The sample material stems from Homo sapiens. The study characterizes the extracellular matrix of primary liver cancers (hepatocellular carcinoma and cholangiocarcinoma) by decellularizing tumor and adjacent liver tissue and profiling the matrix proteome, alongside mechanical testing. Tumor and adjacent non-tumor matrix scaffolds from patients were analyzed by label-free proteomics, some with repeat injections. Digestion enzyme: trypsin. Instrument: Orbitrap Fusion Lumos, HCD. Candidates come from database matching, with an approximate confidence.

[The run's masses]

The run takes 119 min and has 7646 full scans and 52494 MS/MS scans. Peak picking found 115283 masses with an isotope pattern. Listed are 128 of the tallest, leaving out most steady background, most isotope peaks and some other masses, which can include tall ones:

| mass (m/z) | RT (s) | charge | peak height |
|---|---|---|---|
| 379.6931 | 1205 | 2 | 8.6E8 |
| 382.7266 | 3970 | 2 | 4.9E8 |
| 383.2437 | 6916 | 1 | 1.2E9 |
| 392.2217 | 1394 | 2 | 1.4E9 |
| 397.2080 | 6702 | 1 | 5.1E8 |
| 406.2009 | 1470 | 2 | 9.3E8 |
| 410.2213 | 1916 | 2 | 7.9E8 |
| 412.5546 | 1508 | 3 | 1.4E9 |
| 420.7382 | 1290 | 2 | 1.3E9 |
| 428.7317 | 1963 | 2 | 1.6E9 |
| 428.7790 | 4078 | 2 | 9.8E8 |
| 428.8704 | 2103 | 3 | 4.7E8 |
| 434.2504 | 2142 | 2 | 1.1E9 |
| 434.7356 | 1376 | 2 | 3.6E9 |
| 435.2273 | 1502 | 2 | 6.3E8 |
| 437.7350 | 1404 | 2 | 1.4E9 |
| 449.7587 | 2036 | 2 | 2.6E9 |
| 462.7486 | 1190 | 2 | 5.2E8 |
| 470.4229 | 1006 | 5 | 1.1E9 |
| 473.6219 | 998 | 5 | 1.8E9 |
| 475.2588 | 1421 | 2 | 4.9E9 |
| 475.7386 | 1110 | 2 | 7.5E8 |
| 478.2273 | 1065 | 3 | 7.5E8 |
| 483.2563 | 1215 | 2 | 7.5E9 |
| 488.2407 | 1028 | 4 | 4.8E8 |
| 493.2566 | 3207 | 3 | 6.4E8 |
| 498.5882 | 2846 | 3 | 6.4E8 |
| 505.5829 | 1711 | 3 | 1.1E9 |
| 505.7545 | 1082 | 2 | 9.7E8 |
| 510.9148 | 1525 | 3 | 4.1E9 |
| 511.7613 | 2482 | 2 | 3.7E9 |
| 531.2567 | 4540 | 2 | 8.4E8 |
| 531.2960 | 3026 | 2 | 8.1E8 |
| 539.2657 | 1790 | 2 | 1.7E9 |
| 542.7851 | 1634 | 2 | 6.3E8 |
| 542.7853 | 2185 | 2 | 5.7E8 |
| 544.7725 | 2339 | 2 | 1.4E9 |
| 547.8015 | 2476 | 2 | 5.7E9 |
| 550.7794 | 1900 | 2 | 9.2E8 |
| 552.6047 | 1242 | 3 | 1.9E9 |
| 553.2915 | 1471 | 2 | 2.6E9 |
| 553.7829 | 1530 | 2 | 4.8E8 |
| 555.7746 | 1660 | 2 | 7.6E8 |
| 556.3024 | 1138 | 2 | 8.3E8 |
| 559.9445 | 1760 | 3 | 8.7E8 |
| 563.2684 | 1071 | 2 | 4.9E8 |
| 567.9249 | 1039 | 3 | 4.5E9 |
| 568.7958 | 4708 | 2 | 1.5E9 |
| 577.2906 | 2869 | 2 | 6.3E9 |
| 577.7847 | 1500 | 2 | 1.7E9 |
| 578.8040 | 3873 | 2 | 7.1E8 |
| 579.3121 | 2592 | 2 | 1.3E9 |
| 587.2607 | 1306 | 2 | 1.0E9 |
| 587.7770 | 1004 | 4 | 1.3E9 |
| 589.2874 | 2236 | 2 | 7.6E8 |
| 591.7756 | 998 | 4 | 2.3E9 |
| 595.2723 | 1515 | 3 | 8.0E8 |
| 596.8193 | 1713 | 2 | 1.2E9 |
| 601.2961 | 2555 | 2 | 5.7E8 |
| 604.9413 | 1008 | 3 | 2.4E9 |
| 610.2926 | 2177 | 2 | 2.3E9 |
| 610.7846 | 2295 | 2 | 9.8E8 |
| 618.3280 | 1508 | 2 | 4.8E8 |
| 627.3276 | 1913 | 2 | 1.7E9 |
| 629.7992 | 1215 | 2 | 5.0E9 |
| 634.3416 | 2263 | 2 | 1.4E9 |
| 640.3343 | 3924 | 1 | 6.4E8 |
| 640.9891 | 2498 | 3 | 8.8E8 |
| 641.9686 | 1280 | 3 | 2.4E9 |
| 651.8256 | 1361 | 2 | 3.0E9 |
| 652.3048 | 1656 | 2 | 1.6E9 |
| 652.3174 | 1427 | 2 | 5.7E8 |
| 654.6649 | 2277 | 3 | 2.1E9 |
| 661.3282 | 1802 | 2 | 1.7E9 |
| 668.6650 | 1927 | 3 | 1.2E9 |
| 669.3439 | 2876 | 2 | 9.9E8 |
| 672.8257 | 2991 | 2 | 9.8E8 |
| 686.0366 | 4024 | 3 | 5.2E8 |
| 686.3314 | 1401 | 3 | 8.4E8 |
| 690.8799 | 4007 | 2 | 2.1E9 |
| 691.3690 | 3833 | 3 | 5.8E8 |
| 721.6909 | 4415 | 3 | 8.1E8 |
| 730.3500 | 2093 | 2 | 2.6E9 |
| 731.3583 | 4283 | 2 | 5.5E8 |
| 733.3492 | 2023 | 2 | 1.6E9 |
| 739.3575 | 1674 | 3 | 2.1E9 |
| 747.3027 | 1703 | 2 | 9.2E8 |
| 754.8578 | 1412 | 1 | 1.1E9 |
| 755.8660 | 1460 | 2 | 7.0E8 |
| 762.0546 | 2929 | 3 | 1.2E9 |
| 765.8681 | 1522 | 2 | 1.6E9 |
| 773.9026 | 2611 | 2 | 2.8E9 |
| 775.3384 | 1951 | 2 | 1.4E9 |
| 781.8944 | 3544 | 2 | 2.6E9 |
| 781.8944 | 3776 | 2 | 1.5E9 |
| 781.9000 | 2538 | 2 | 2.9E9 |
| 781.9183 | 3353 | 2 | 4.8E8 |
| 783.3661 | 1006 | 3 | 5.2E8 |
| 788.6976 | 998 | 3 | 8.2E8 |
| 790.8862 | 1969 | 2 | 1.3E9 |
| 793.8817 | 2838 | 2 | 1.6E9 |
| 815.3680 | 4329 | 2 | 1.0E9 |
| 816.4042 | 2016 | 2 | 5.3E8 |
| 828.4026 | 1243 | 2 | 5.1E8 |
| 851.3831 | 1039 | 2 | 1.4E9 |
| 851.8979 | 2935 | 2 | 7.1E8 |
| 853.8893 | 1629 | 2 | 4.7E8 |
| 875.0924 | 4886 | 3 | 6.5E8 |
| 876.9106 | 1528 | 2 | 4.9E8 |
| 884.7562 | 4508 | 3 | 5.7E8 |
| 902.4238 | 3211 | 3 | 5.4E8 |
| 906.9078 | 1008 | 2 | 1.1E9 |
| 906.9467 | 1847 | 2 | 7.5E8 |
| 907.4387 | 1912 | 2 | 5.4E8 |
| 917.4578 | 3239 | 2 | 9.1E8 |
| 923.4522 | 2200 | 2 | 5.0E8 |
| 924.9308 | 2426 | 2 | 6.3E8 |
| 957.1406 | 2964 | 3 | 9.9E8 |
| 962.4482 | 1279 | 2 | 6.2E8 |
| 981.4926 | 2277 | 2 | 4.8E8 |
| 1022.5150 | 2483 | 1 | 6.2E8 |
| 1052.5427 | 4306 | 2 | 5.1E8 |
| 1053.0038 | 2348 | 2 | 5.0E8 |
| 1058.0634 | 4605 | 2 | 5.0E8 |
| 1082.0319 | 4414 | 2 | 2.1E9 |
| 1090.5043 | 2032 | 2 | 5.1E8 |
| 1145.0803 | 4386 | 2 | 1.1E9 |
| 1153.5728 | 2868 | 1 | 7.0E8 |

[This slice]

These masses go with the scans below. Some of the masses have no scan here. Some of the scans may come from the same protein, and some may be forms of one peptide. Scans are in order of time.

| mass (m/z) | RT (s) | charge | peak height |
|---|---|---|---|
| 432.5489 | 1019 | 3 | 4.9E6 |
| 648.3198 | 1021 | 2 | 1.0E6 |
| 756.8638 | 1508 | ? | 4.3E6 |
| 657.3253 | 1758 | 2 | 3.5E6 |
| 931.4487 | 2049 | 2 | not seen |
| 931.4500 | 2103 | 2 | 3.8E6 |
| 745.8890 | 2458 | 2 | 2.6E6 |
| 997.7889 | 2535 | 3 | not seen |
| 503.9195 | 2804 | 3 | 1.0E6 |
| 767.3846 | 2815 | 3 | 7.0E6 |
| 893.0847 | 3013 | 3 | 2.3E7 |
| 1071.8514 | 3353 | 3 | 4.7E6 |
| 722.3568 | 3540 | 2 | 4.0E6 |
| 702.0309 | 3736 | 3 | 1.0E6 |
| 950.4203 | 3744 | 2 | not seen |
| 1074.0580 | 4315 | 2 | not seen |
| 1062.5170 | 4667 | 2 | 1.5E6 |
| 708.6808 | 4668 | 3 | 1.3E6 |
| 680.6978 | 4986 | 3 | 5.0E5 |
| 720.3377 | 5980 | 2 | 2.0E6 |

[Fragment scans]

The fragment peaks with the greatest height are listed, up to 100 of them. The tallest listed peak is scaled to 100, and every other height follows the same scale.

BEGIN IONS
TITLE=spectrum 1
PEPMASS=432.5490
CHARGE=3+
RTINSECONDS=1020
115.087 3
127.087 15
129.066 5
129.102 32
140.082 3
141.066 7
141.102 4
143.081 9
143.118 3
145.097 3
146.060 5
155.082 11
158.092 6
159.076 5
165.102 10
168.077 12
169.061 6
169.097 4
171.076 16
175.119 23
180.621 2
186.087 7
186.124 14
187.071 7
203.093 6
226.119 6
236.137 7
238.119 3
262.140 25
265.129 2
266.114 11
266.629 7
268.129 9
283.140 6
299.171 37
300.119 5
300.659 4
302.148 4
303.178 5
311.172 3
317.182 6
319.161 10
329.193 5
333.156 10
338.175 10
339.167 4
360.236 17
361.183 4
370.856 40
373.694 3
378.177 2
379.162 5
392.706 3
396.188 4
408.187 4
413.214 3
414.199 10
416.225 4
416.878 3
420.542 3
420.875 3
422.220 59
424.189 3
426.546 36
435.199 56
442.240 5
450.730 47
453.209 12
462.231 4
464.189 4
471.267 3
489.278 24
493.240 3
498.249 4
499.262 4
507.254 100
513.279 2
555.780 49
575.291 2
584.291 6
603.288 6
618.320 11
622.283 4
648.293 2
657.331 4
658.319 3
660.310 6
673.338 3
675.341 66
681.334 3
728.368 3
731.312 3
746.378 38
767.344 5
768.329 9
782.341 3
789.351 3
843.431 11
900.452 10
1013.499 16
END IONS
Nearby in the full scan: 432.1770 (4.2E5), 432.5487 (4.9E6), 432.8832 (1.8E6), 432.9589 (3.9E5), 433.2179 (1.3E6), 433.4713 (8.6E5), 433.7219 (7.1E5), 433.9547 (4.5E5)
Ion assignments: [(175.119, "y1 +R"), (360.236, "y3 +GK"), (180.621, "y3++"), (489.278, "y4 +E"), (618.320, "y5 +E"), (675.341, "y6 +G"), (338.175, "y6++"), (1013.499, "y10"), (507.254, "y10++"), (555.780, "y11++ +P"), (370.856, "y11+++"), (584.291, "y12++ +G"), (186.087, "b2 +QG"), (283.140, "b3 +P"), (471.267, "y4-H2O"), (236.137, "y4-H2O++"), (300.659, "y5-H2O++"), (657.331, "y6-H2O"), (658.319, "y6-NH3"), (498.249, "y10-H2O++"), (575.291, "y12-H2O++"), (168.077, "b2-H2O"), (169.061, "b2-NH3"), (265.129, "b3-H2O"), (266.114, "b3-NH3"), (603.288, "b7-H2O"), (660.310, "b8-H2O"), (789.351, "b9-H2O"), (158.092, "a2"), (426.546, "precursor-H2O+++"), (339.167, "PGPS internal"), (396.188, "PGPSG internal"), (493.240, "PPGPSG internal")]
Suggested sequence: QGPPGPSGEEGKR (prob. 99%)

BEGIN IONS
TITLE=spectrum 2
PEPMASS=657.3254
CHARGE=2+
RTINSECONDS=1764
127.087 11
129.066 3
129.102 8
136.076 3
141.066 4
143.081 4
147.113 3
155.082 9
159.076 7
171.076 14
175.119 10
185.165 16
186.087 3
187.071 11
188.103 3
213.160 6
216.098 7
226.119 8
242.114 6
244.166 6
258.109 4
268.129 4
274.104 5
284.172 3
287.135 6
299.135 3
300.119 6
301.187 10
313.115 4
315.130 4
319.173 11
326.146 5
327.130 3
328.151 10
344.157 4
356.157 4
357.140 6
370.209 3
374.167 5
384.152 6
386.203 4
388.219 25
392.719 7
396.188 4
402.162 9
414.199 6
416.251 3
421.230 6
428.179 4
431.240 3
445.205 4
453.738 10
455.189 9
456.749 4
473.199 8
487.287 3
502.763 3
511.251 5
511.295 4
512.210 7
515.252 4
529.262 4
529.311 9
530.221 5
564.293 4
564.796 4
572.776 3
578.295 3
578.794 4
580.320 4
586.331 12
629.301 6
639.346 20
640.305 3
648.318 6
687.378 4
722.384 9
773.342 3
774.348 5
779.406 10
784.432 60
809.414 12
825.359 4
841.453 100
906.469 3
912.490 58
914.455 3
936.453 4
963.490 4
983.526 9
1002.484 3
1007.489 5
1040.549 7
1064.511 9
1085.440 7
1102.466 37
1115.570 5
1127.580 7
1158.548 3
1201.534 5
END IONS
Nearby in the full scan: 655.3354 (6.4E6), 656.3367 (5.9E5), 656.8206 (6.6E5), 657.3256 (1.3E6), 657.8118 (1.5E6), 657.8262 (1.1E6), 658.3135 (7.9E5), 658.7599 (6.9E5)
Ion assignments: [(175.119, "y1 +R"), (319.173, "y3 +GS"), (529.311, "y5 +PI"), (586.331, "y6 +G"), (687.378, "y7 +T"), (784.432, "y8 +P"), (392.719, "y8++"), (841.453, "y9 +G"), (421.230, "y9++"), (912.490, "y10 +A"), (456.749, "y10++"), (983.526, "y11 +A"), (1040.549, "y12 +G"), (1127.580, "y13 +S"), (564.293, "y13++"), (187.071, "b2 +GE"), (274.104, "b3 +S"), (402.162, "b5 +GA"), (473.199, "b6 +A"), (530.221, "b7 +G"), (511.295, "y5-H2O"), (313.115, "b4-H2O"), (384.152, "b5-H2O"), (455.189, "b6-H2O"), (512.210, "b7-H2O"), (159.076, "a2"), (374.167, "a5"), (445.205, "a6"), (648.318, "precursor-H2O++"), (127.087, "GP-CO internal"), (129.066, "GA internal"), (143.081, "AA internal"), (155.082, "GP internal"), (216.098, "SGA internal"), (226.119, "AGP internal"), (287.135, "SGAA internal"), (564.796, "y13++ iso1")]
Suggested sequence: GESGAAGPTGPIGSR (prob. 99%)

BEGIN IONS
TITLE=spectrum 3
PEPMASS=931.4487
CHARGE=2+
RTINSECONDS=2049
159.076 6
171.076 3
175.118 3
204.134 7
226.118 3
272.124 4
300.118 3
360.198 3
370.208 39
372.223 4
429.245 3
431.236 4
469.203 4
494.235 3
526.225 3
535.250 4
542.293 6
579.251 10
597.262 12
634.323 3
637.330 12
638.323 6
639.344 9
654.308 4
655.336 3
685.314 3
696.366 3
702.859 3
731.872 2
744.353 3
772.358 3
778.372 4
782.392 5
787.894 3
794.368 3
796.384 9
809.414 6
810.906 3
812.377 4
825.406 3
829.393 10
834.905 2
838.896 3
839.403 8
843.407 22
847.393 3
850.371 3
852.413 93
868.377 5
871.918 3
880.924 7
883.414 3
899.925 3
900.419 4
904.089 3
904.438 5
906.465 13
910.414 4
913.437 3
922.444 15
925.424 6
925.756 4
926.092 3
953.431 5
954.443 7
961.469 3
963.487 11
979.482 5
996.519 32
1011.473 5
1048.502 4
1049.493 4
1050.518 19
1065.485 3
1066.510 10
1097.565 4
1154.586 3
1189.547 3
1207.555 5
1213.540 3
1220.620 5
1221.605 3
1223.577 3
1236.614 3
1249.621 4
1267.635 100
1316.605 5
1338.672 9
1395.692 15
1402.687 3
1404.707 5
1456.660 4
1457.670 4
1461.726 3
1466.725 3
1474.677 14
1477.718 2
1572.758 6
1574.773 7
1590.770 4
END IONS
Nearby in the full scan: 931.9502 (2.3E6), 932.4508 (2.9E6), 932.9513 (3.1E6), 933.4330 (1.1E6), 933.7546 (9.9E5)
Ion assignments: [(204.134, "y2 +GK"), (372.223, "y4 +PA"), (429.245, "y5 +G"), (542.293, "y6 +P[Oxidation]"), (639.344, "y7 +P"), (696.366, "y8 +G"), (809.414, "y9 +P[Oxidation]"), (979.482, "y11 +GP[Oxidation]"), (1066.510, "y12 +S"), (1236.614, "y14 +GI"), (1477.718, "y17 +GPS"), (1590.770, "y18 +P[Oxidation]"), (852.413, "y19++ +P[Oxidation]"), (880.924, "y20++ +G"), (159.076, "b2 +TG"), (272.124, "b3 +P[Oxidation]"), (796.384, "b9"), (883.414, "b10 +S"), (1048.502, "y12-H2O"), (1049.493, "y12-NH3"), (1402.687, "y16-H2O"), (1572.758, "y18-H2O"), (843.407, "y19-H2O++"), (871.918, "y20-H2O++"), (778.372, "b9-H2O"), (922.444, "precursor-H2O++"), (226.118, "GPA internal"), (535.250, "P[Oxidation]GPP[Oxidation]GP internal")]
Suggested sequence: TGP[Oxidation]P[Oxidation]GPSGISGP[Oxidation]P[Oxidation]GPP[Oxidation]GPAGK (prob. 45%) / TGP[Oxidation]P[Oxidation]GPSGISGPP[Oxidation]GP[Oxidation]P[Oxidation]GPAGK (prob. 20%)

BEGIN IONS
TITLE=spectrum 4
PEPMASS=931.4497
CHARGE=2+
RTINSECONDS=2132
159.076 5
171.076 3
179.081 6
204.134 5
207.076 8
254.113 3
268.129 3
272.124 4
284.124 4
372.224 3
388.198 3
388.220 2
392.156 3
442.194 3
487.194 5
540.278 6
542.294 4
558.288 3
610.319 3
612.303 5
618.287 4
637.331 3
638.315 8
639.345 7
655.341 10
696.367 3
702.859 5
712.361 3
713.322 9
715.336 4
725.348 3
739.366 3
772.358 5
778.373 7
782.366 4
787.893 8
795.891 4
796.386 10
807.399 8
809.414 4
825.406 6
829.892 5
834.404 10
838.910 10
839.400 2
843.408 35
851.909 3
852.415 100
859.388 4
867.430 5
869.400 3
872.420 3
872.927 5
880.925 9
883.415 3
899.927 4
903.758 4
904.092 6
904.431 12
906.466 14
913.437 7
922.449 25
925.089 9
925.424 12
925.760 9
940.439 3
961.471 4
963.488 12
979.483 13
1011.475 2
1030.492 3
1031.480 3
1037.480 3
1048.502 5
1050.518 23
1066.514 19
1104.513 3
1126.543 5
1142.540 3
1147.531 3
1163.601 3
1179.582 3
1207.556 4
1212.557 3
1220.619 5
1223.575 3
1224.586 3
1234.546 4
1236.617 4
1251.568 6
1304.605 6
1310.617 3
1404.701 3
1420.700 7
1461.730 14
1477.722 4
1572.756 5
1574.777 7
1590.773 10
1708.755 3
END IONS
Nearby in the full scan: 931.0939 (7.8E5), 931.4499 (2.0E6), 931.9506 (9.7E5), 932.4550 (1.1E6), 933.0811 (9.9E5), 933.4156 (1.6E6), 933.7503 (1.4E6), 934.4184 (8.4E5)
Ion assignments: [(204.134, "y2 +GK"), (388.220, "y4 +P[Oxidation]A"), (558.288, "y6 +P[Oxidation]G"), (655.341, "y7 +P"), (712.361, "y8 +G"), (825.406, "y9 +P[Oxidation]"), (979.483, "y11 +GP"), (1066.514, "y12 +S"), (1236.617, "y14 +GI"), (1420.700, "y16 +PS"), (1477.722, "y17 +G"), (739.366, "y17++"), (1590.773, "y18 +P[Oxidation]"), (795.891, "y18++"), (852.415, "y19++ +P[Oxidation]"), (880.925, "y20++ +G"), (159.076, "b2 +TG"), (272.124, "b3 +P[Oxidation]"), (442.194, "b5 +P[Oxidation]G"), (796.386, "b9"), (883.415, "b10 +S"), (940.439, "b11 +G"), (1037.480, "b12 +P"), (1207.556, "b14 +P[Oxidation]G"), (1304.605, "b15 +P"), (638.315, "y7-NH3"), (1048.502, "y12-H2O"), (1572.756, "y18-H2O"), (843.408, "y19-H2O++"), (872.420, "y20-NH3++"), (254.113, "b3-H2O"), (778.373, "b9-H2O"), (171.076, "GP[Oxidation] internal"), (268.129, "P[Oxidation]GP internal"), (284.124, "GP[Oxidation]P[Oxidation] internal"), (872.927, "y20-NH3++ iso1")]
Suggested sequence: TGP[Oxidation]P[Oxidation]GPSGISGPP[Oxidation]GPP[Oxidation]GP[Oxidation]AGK (prob. 55%) / TGP[Oxidation]P[Oxidation]GPSGISGPP[Oxidation]GP[Oxidation]P[Oxidation]GPAGK (prob. 15%)

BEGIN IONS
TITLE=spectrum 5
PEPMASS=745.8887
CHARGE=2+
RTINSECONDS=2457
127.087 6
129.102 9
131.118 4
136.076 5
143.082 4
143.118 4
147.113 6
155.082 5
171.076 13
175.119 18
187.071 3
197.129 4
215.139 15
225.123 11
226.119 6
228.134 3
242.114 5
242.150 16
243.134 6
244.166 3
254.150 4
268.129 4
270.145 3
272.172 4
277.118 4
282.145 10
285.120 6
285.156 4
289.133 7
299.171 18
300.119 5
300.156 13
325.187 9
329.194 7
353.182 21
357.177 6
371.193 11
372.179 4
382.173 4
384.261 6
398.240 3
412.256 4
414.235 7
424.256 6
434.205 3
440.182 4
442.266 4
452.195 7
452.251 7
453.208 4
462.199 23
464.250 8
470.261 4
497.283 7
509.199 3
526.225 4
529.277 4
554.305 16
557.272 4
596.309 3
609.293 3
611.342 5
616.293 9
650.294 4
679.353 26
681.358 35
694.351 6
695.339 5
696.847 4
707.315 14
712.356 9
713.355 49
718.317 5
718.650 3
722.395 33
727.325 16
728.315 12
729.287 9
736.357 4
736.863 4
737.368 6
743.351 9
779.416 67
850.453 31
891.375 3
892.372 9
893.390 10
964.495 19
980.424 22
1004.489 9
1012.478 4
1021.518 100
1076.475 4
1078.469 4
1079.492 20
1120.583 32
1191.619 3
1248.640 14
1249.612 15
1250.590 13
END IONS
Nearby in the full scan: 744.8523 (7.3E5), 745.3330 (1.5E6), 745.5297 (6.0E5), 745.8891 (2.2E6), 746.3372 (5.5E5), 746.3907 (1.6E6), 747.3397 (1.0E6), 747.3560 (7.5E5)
Ion assignments: [(175.119, "y1 +R"), (272.172, "y2 +P"), (329.194, "y3 +G"), (497.283, "y5 +PA"), (554.305, "y6 +G"), (722.395, "y8 +PA"), (779.416, "y9 +G"), (850.453, "y10 +A"), (964.495, "y11 +N"), (1021.518, "y12 +G"), (1120.583, "y13 +V"), (1191.619, "y14 +A"), (596.309, "y14++"), (1248.640, "y15 +G"), (243.134, "b2 +EI"), (300.156, "b3 +G"), (371.193, "b4 +A"), (470.261, "b5 +V"), (712.356, "b8 +GNA"), (1004.489, "y12-NH3"), (225.123, "b2-H2O"), (282.145, "b3-H2O"), (353.182, "b4-H2O"), (452.251, "b5-H2O"), (694.351, "b8-H2O"), (695.339, "b8-NH3"), (215.139, "a2"), (442.266, "a5"), (127.087, "GP-CO internal"), (155.082, "GP internal"), (226.119, "AGP internal"), (228.134, "GAV internal"), (242.150, "IGA internal"), (285.156, "GAVG internal")]
Suggested sequence: EIGAVGNAGPAGPAGPR (prob. 99%)

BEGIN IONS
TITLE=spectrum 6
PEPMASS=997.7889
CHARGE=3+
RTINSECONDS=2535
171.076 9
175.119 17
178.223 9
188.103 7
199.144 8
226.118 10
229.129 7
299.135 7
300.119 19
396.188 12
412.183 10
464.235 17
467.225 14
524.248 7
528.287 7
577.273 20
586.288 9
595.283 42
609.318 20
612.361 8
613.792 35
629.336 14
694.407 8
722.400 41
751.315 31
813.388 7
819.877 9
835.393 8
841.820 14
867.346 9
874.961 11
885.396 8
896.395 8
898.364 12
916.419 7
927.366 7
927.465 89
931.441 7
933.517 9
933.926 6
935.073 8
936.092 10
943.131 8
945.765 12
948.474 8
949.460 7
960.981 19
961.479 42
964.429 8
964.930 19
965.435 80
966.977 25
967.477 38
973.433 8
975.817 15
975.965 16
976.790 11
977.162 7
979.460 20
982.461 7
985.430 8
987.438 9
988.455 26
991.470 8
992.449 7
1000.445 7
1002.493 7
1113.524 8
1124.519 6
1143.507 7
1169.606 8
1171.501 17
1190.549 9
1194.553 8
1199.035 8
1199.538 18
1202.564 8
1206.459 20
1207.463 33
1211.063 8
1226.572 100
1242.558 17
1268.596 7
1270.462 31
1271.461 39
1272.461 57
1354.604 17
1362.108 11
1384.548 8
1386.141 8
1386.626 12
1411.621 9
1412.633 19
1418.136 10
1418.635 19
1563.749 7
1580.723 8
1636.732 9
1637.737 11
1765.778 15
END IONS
Ion assignments: no assignments
Suggested sequence: no confident match

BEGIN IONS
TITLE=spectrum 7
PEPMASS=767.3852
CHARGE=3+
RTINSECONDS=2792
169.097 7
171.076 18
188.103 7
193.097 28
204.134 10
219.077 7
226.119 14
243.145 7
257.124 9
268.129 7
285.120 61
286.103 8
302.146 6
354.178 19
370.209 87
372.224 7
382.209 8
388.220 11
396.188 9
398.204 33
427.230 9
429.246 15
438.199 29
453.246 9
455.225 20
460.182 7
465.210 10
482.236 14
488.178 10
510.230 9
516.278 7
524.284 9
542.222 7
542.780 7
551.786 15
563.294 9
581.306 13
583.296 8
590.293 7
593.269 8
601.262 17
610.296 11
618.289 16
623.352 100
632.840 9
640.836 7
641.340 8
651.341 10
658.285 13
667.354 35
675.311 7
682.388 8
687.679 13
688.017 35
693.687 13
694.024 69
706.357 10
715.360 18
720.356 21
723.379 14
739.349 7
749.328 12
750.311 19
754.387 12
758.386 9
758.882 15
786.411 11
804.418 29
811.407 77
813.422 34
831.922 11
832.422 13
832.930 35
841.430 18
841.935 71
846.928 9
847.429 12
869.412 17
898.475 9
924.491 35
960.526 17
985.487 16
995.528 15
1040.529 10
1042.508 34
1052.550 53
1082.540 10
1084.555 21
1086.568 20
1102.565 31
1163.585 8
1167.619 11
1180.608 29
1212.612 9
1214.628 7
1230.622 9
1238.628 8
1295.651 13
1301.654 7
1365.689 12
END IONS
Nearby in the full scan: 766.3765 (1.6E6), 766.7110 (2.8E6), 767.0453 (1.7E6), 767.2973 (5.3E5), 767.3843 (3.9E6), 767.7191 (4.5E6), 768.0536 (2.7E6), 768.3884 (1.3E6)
Ion assignments: [(204.134, "y2 +GK"), (372.224, "y4 +PA"), (429.246, "y5 +G"), (682.388, "y8 +GPV"), (1102.565, "y12"), (551.786, "y12++"), (1230.622, "y14 +GA"), (1301.654, "y15 +A"), (715.360, "y17++ +GA"), (813.422, "y19++ +PV"), (841.935, "y20++ +G"), (898.475, "y21++ +I"), (1040.529, "y24++ +P[Oxidation]GN"), (694.024, "y24+++"), (618.289, "b6"), (675.311, "b7 +G"), (488.178, "b5-NH3"), (601.262, "b6-NH3"), (658.285, "b7-NH3"), (193.097, "a2"), (590.293, "a6")]
Suggested sequence: GYP[Oxidation]GNIGPVGAAGAP[Oxidation]GP[Oxidation]HGPVGPAGK (prob. 35%)

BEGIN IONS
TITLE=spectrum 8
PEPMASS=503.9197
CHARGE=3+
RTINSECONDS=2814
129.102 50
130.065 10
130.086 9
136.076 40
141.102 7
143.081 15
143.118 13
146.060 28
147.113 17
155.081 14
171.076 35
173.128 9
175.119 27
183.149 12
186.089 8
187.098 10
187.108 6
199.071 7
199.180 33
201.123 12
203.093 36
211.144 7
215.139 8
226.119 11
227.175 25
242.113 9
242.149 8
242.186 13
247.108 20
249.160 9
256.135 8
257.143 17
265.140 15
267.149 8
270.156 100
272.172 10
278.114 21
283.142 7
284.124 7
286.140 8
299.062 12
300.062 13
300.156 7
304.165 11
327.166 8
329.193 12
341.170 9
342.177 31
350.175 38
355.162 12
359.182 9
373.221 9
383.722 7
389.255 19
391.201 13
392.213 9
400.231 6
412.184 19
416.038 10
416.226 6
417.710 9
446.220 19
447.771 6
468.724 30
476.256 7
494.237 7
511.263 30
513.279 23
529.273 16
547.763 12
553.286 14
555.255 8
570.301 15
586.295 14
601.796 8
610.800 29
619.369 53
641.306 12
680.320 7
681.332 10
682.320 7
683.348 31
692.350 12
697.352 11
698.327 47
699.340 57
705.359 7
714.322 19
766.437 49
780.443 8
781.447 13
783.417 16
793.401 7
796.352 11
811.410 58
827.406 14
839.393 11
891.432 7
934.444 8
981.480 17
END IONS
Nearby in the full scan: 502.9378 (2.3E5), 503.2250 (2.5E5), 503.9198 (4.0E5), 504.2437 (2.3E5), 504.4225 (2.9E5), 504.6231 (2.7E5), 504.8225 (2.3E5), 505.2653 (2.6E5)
Ion assignments: no assignments
Suggested sequence: unknown

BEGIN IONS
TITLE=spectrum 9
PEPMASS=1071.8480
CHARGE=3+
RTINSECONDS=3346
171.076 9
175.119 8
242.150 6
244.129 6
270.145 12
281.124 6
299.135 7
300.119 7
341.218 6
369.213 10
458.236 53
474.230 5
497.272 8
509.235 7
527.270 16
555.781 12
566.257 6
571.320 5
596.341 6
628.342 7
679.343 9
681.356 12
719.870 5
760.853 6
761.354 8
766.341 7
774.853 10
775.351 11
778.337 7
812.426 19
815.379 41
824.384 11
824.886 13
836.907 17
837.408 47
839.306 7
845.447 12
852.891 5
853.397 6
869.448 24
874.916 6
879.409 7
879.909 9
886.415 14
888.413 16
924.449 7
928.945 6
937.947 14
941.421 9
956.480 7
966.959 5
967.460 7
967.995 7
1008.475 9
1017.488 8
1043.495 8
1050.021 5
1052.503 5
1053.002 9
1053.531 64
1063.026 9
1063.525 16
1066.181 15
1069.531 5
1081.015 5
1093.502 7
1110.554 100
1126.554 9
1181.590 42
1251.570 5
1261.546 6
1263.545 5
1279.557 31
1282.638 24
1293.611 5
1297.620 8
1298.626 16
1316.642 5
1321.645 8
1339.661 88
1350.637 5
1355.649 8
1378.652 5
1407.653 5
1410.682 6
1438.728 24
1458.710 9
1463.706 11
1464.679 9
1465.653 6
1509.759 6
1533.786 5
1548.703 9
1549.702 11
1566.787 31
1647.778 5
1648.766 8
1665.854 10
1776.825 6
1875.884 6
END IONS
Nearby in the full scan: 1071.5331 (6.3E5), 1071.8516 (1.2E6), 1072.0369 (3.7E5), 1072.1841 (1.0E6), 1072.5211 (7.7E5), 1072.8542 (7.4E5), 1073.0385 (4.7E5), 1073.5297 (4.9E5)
Ion assignments: [(175.119, "y1 +R"), (458.236, "y4 +PGE"), (571.320, "y5 +L"), (628.342, "y6 +G"), (812.426, "y8 +PS"), (869.448, "y9 +G"), (956.480, "y10 +S"), (1053.531, "y11 +P"), (527.270, "y11++"), (1110.554, "y12 +G"), (555.781, "y12++"), (1181.590, "y13 +A"), (1282.638, "y14 +T"), (1339.661, "y15 +G"), (1438.728, "y16 +V"), (719.870, "y16++"), (1509.759, "y17 +A"), (1566.787, "y18 +G"), (1665.854, "y19 +V"), (967.995, "y22++ +P[Oxidation]GV"), (299.135, "b4"), (509.235, "b6 +PP[Oxidation]"), (566.257, "b7 +G"), (1279.557, "b14"), (1548.703, "b17 +P[Oxidation]GV"), (774.853, "b17++"), (824.384, "b18++ +V"), (852.891, "b19++ +G"), (888.413, "b20++ +A"), (937.947, "b21++ +V"), (1052.503, "b24++ +GTA"), (1081.015, "b25++ +G"), (1293.611, "b30++"), (1378.652, "b32++ +GL"), (1321.645, "y15-H2O"), (281.124, "b4-H2O"), (1261.546, "b14-H2O"), (766.341, "b17-NH3++"), (815.379, "b18-H2O++"), (879.409, "b20-H2O++"), (928.945, "b21-H2O++"), (1008.475, "b23-NH3++"), (1043.495, "b24-H2O++"), (1066.181, "precursor-NH3+++"), (171.076, "P[Oxidation]G internal"), (270.145, "P[Oxidation]GV internal"), (300.119, "GEP[Oxidation] internal"), (369.213, "P[Oxidation]GVV internal"), (497.272, "P[Oxidation]GVVGA internal"), (775.351, "b17++ iso1"), (824.886, "b18++ iso1"), (853.397, "b19++ iso1"), (879.909, "b20-H2O++ iso1"), (1053.002, "b24++ iso1"), (1549.702, "b17 iso1")]
Suggested sequence: GPSGPP[Oxidation]GP[Oxidation]DGNKGEP[Oxidation]GVVGAVGTAGPSGPSGLPGER (prob. 60%) / GPSGP[Oxidation]P[Oxidation]GPDGNKGEP[Oxidation]GVVGAVGTAGPSGPSGLPGER (prob. 5%)

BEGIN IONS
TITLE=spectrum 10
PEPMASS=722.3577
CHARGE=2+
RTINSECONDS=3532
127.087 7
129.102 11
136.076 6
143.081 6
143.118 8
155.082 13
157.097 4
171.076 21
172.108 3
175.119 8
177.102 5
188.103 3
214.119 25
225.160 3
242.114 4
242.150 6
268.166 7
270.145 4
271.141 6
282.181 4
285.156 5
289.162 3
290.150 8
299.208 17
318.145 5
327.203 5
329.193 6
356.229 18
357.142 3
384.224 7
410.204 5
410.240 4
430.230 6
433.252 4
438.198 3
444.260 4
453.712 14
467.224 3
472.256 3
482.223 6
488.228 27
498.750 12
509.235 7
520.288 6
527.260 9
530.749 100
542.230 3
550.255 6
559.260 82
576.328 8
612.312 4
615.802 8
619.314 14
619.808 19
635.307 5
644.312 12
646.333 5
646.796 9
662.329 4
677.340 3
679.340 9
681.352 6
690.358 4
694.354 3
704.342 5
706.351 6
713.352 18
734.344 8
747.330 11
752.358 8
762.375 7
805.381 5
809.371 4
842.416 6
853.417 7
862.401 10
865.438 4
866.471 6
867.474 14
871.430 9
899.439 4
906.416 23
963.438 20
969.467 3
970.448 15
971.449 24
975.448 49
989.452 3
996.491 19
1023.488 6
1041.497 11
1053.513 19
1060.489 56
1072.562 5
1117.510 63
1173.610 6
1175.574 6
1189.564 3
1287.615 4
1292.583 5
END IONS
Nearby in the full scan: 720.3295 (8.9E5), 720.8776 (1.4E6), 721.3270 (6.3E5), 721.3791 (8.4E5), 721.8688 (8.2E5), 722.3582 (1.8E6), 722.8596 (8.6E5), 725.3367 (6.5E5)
Ion assignments: [(175.119, "y1 +R"), (329.193, "y3 +GP"), (646.333, "y6 +GLM[Oxidation]"), (809.371, "y7 +M[Dioxidation]"), (906.416, "y8 +P"), (453.712, "y8++"), (963.438, "y9 +G"), (482.223, "y9++"), (1060.489, "y10 +P"), (530.749, "y10++"), (1117.510, "y11 +G"), (559.260, "y11++"), (615.802, "y12++ +L"), (1287.615, "y13 +G"), (644.312, "y13++"), (157.097, "b2 +GV"), (214.119, "b3 +G"), (327.203, "b4 +L"), (384.224, "b5 +G"), (842.416, "y8-CH4SO"), (899.439, "y9-CH4SO"), (996.491, "y10-CH4SO"), (498.750, "y10-CH4SO++"), (1053.513, "y11-CH4SO"), (527.260, "y11-CH4SO++"), (612.312, "y13-CH4SO++"), (520.288, "b7-H2O"), (129.102, "a2"), (299.208, "a4"), (356.229, "a5"), (690.358, "precursor-CH4SO++"), (713.352, "precursor-H2O++"), (127.087, "GP-CO internal"), (155.082, "GP internal"), (268.166, "LGP internal")]
Suggested sequence: GVGLGPGPM[Dioxidation]GLM[Oxidation]GPR (prob. 85%)

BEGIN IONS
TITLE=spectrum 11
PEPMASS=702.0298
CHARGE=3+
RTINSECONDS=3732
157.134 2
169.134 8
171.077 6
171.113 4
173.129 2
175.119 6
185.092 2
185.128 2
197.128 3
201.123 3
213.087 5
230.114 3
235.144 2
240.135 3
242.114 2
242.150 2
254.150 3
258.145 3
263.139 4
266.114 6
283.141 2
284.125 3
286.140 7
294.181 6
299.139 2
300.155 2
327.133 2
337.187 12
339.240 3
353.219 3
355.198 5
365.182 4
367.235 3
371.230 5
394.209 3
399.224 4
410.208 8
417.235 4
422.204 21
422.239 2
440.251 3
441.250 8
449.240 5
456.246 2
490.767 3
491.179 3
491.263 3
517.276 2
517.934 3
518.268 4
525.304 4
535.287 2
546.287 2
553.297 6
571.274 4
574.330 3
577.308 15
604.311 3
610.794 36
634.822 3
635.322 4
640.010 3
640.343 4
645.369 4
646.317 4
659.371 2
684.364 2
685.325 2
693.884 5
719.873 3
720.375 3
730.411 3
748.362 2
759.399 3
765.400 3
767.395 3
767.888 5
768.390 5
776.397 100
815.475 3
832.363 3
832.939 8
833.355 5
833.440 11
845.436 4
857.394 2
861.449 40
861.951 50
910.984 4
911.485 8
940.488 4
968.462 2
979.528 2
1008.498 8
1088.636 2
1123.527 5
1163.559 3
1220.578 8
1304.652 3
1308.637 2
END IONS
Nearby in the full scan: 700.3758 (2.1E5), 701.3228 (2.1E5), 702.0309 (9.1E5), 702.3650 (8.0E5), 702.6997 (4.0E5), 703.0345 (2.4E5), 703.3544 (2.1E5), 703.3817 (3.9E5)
Ion assignments: [(175.119, "y1 +R"), (940.488, "y10"), (577.308, "y12++ +GR"), (634.822, "y13++ +D"), (719.873, "y15++ +GI"), (776.397, "y16++ +P[Oxidation]"), (832.939, "y17++ +L"), (861.449, "y18++ +G"), (910.984, "y19++ +V"), (640.010, "y20+++ +P"), (284.125, "b3 +EGP"), (553.297, "b6 +VGL"), (1008.498, "b11"), (640.343, "y7-NH3"), (767.395, "y16-H2O++"), (767.888, "y16-NH3++"), (266.114, "b3-H2O"), (365.182, "b4-H2O"), (422.204, "b5-H2O"), (535.287, "b6-H2O"), (525.304, "a6"), (242.114, "GP[Oxidation]A internal"), (254.150, "GPV internal"), (286.140, "GID internal"), (355.198, "IGP[Oxidation]A internal"), (367.235, "PVGL internal"), (635.322, "y13++ iso1"), (720.375, "y15++ iso1"), (768.390, "y16-NH3++ iso1"), (833.440, "y17++ iso1"), (861.951, "y18++ iso1")]
Suggested sequence: EGPVGLP[Oxidation]GIDGRP[Oxidation]GP[Oxidation]IGP[Oxidation]AGAR (prob. 40%)

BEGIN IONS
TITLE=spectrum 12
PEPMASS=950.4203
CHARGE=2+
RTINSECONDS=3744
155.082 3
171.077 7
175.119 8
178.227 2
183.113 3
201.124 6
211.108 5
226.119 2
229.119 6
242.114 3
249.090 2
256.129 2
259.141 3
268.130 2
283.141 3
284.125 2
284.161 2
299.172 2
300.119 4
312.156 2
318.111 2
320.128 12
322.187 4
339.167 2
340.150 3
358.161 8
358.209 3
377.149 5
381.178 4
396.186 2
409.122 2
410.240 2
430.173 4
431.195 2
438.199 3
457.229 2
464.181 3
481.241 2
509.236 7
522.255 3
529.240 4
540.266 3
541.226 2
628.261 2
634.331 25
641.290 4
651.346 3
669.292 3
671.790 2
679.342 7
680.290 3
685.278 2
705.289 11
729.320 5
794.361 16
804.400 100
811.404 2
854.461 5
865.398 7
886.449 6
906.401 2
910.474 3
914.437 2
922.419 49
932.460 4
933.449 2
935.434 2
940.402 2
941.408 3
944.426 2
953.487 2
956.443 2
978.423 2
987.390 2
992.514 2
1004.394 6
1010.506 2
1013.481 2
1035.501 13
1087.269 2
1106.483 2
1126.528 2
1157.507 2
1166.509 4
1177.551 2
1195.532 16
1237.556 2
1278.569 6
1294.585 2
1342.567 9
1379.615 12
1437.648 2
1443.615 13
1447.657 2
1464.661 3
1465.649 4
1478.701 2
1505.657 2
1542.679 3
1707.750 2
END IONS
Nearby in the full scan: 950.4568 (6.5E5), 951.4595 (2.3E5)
Ion assignments: [(175.119, "y1 +R"), (322.187, "y2 +F"), (634.331, "y5 +PSQ"), (794.361, "y6 +C[Carbamidomethyl]"), (865.398, "y7 +A"), (922.419, "y8 +G"), (1035.501, "y9 +I"), (1195.532, "y10 +C[Carbamidomethyl]"), (1342.567, "y11 +M[Oxidation]"), (671.790, "y11++"), (1443.615, "y12 +T"), (1542.679, "y13 +V"), (229.119, "b2 +EV"), (358.161, "b3 +Q[Deamidated]"), (457.229, "b4 +V"), (978.423, "b8"), (1106.483, "b10 +GA"), (1278.569, "y11-CH4SO"), (1379.615, "y12-CH4SO"), (211.108, "b2-H2O"), (340.150, "b3-H2O"), (540.266, "b5-H2O"), (201.124, "a2"), (941.408, "precursor-H2O++"), (409.122, "TM[Oxidation]C[Carbamidomethyl] internal")]
Suggested sequence: EVQ[Deamidated]VTM[Oxidation]C[Carbamidomethyl]IGAC[Carbamidomethyl]PSQFR (prob. 99%)

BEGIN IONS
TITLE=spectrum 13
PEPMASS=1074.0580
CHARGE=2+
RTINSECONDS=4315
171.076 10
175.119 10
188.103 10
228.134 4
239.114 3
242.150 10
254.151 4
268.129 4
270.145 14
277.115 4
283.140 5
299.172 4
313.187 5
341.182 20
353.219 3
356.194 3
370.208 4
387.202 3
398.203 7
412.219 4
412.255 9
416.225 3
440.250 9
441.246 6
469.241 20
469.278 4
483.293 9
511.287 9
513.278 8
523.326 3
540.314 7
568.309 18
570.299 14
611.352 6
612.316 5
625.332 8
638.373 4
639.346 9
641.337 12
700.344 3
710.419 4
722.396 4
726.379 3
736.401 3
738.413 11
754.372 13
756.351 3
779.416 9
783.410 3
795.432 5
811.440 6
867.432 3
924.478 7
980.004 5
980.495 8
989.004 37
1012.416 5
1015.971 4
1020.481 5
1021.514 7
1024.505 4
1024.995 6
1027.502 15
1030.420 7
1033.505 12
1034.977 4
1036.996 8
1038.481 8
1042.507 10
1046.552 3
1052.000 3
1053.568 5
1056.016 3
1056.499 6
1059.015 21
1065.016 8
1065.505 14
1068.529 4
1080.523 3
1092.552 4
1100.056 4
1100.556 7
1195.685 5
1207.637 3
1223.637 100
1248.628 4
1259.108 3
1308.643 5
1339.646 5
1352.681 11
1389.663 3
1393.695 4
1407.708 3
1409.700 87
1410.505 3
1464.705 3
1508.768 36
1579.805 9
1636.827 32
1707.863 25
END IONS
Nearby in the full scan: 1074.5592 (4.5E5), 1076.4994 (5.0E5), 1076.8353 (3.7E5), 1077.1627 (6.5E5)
Ion assignments: no assignments
Suggested sequence: unknown

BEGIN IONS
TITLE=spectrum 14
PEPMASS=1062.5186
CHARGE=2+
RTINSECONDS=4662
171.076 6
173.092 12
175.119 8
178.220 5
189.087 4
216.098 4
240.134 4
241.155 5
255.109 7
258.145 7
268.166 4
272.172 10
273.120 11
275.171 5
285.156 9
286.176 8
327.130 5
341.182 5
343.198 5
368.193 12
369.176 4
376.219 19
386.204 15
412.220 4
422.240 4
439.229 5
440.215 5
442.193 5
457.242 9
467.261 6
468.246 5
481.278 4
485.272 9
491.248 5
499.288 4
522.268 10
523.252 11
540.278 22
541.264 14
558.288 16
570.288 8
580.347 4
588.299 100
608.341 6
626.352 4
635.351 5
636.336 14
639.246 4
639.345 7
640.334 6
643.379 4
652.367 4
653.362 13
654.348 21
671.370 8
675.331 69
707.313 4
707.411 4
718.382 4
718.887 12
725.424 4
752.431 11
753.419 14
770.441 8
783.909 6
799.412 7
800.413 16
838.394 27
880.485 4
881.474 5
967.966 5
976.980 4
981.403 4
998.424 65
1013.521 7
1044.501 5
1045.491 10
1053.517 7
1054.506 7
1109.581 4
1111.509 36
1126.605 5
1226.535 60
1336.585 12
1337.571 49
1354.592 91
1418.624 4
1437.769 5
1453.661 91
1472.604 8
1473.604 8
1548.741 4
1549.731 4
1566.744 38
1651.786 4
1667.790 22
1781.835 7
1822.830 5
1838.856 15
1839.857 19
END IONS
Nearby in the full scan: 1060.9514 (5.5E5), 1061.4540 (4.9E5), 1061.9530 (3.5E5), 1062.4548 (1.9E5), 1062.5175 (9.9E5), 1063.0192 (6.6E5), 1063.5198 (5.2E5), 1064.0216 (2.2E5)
Ion assignments: [(275.171, "y2 +QK"), (376.219, "y3 +T"), (491.248, "y4 +D"), (588.299, "y5 +P"), (675.331, "y6 +S"), (838.394, "y7 +Y"), (998.424, "y8 +C[Carbamidomethyl]"), (1111.509, "y9 +I"), (1226.535, "y10 +D"), (1354.592, "y11 +Q"), (1453.661, "y12 +V"), (1566.744, "y13 +L"), (1667.790, "y14 +T"), (1781.835, "y15 +N"), (1838.856, "y16 +G"), (173.092, "b2 +TA"), (286.176, "b3 +I"), (343.198, "b4 +G"), (457.242, "b5 +N"), (558.288, "b6 +T"), (671.370, "b7 +L"), (770.441, "b8 +V"), (1013.521, "b10 +QD"), (1126.605, "b11 +I"), (258.145, "y2-NH3"), (570.288, "y5-H2O"), (981.403, "y8-NH3"), (1336.585, "y11-H2O"), (1337.571, "y11-NH3"), (1548.741, "y13-H2O"), (1549.731, "y13-NH3"), (967.966, "y17-NH3++"), (268.166, "b3-H2O"), (439.229, "b5-H2O"), (440.215, "b5-NH3"), (540.278, "b6-H2O"), (541.264, "b6-NH3"), (653.362, "b7-H2O"), (654.348, "b7-NH3"), (752.431, "b8-H2O"), (753.419, "b8-NH3"), (880.485, "b9-H2O"), (881.474, "b9-NH3"), (1109.581, "b11-NH3"), (643.379, "a7"), (1053.517, "precursor-H2O++"), (216.098, "NT internal"), (255.109, "GNT-H2O internal"), (273.120, "GNT internal"), (285.156, "IGN internal"), (386.204, "IGNT internal"), (442.193, "PDTQ internal"), (1839.857, "y16 iso1")]
Suggested sequence: TAIGNTLVQDIC[Carbamidomethyl]YSPDTQK (prob. 99%)

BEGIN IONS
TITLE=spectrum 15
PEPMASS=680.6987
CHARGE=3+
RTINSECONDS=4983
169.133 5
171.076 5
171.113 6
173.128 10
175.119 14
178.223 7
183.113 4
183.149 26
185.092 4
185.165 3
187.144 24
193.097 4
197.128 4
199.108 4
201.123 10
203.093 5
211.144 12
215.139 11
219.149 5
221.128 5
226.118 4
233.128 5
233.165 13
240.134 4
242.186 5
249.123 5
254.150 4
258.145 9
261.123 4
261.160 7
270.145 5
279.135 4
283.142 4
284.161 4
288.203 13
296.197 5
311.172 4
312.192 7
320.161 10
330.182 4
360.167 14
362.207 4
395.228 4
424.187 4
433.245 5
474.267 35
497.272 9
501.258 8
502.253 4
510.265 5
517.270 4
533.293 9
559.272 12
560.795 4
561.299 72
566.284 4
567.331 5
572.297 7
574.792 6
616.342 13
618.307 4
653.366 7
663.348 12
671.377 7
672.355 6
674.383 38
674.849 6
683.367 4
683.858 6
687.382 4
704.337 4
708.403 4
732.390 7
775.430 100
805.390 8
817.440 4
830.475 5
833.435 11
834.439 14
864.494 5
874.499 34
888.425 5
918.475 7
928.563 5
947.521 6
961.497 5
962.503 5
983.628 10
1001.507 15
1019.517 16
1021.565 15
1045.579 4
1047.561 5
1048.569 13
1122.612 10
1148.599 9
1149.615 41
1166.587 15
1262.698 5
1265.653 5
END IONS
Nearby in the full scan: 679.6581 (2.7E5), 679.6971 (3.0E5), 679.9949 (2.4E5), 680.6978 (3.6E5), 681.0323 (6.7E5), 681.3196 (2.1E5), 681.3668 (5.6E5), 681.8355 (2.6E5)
Ion assignments: [(175.119, "y1 +R"), (288.203, "y2 +L"), (474.267, "y4 +GE"), (561.299, "y5 +S"), (674.383, "y6 +L"), (775.430, "y7 +T"), (874.499, "y8 +V"), (1021.565, "y9 +F"), (1122.612, "y10 +T"), (242.186, "b2 +IK"), (704.337, "b6"), (805.390, "b7 +T"), (918.475, "b8 +L"), (1019.517, "b9 +T"), (510.265, "b9++"), (1166.587, "b10 +F"), (1265.653, "b11 +V"), (683.858, "b12++ +T"), (1001.507, "b9-H2O"), (501.258, "b9-H2O++"), (574.792, "b10-H2O++"), (674.849, "b12-H2O++"), (173.128, "VT-CO internal"), (183.113, "VT-H2O internal"), (187.144, "TL-CO internal"), (197.128, "TL-H2O internal"), (201.123, "VT internal"), (215.139, "TL internal"), (221.128, "TF-CO internal"), (240.134, "LSG-H2O internal"), (249.123, "TF internal"), (258.145, "LSG internal"), (362.207, "LTF internal")]
Suggested sequence: IKNM[Oxidation]NSTLTFVTLSGELR (prob. 99%)

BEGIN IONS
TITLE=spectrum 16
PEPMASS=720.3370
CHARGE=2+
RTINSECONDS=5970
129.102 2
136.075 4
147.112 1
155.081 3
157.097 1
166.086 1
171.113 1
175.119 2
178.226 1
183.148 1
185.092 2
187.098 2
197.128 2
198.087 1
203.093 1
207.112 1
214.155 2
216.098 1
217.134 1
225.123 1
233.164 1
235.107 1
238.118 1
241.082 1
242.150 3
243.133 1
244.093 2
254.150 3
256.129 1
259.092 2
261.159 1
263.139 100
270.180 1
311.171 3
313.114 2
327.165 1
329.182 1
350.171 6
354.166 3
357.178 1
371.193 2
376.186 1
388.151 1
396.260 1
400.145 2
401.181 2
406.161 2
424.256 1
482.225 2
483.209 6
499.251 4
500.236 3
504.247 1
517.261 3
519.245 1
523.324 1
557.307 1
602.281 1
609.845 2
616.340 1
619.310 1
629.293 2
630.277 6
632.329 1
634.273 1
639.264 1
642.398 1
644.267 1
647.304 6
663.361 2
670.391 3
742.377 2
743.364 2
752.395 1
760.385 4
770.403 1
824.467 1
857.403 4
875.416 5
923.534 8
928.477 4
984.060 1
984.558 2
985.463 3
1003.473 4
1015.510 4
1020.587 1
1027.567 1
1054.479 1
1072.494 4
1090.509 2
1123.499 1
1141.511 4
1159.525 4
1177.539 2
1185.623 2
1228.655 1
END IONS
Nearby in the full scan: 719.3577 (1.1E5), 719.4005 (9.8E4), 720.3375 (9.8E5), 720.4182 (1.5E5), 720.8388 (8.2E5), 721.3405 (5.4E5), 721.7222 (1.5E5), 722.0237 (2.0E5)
Ion assignments: no assignments
Suggested sequence: not identified

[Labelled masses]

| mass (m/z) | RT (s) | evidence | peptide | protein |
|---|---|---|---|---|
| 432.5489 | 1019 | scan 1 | QGPPGPSGEEGKR | COL1A2 |
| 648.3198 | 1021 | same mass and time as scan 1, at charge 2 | QGPPGPSGEEGKR | COL1A2 |
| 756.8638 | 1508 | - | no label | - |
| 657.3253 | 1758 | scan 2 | GESGAAGPTGPIGSR | COL1A2 |
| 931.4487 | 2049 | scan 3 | TGP[Oxidation]P[Oxidation]GPSGISGP[Oxidation]P[Oxidation]GPP[Oxidation]GPAGK (only a guess) | COL1A2, if the peptide is right |
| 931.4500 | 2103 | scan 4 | TGP[Oxidation]P[Oxidation]GPSGISGPP[Oxidation]GPP[Oxidation]GP[Oxidation]AGK (uncertain) | COL1A2, if the peptide is right |
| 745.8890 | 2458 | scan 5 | EIGAVGNAGPAGPAGPR | COL1A2 |
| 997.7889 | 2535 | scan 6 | no label | - |
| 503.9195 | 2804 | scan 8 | no label | - |
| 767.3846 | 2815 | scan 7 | GYP[Oxidation]GNIGPVGAAGAP[Oxidation]GP[Oxidation]HGPVGPAGK (only a guess) | COL1A2, if the peptide is right |
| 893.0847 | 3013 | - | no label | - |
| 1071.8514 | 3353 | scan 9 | GPSGPP[Oxidation]GP[Oxidation]DGNKGEP[Oxidation]GVVGAVGTAGPSGPSGLPGER (uncertain) | COL1A2, if the peptide is right |
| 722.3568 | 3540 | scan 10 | GVGLGPGPM[Dioxidation]GLM[Oxidation]GPR | COL1A2 |
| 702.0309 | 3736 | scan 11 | EGPVGLP[Oxidation]GIDGRP[Oxidation]GP[Oxidation]IGP[Oxidation]AGAR (only a guess) | COL1A2, if the peptide is right |
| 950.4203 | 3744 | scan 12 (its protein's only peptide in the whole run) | EVQ[Deamidated]VTM[Oxidation]C[Carbamidomethyl]IGAC[Carbamidomethyl]PSQFR | GDF15 (rests on one peptide) |
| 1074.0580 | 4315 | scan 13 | no label | - |
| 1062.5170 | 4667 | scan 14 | TAIGNTLVQDIC[Carbamidomethyl]YSPDTQK | PBLD |
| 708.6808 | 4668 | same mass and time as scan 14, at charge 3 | TAIGNTLVQDIC[Carbamidomethyl]YSPDTQK | PBLD |
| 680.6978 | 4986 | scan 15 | IKNM[Oxidation]NSTLTFVTLSGELR | PBLD |
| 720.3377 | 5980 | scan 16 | no label | - |

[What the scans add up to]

- Scans 1, 2, 5 and 10: 4 peptides of Collagen alpha-2(I) chain (COL1A2, P08123). These scans cover residues 85-99, 266-282, 369-381 and 595-609 of its 1366 residues. Scans 3, 4, 7, 9 and 11 may belong here too.
- Scans 14 and 15: 2 peptides of Phenazine biosynthesis-like domain-containing protein (PBLD, P30039). These scans cover residues 94-111 and 142-160 of its 288 residues.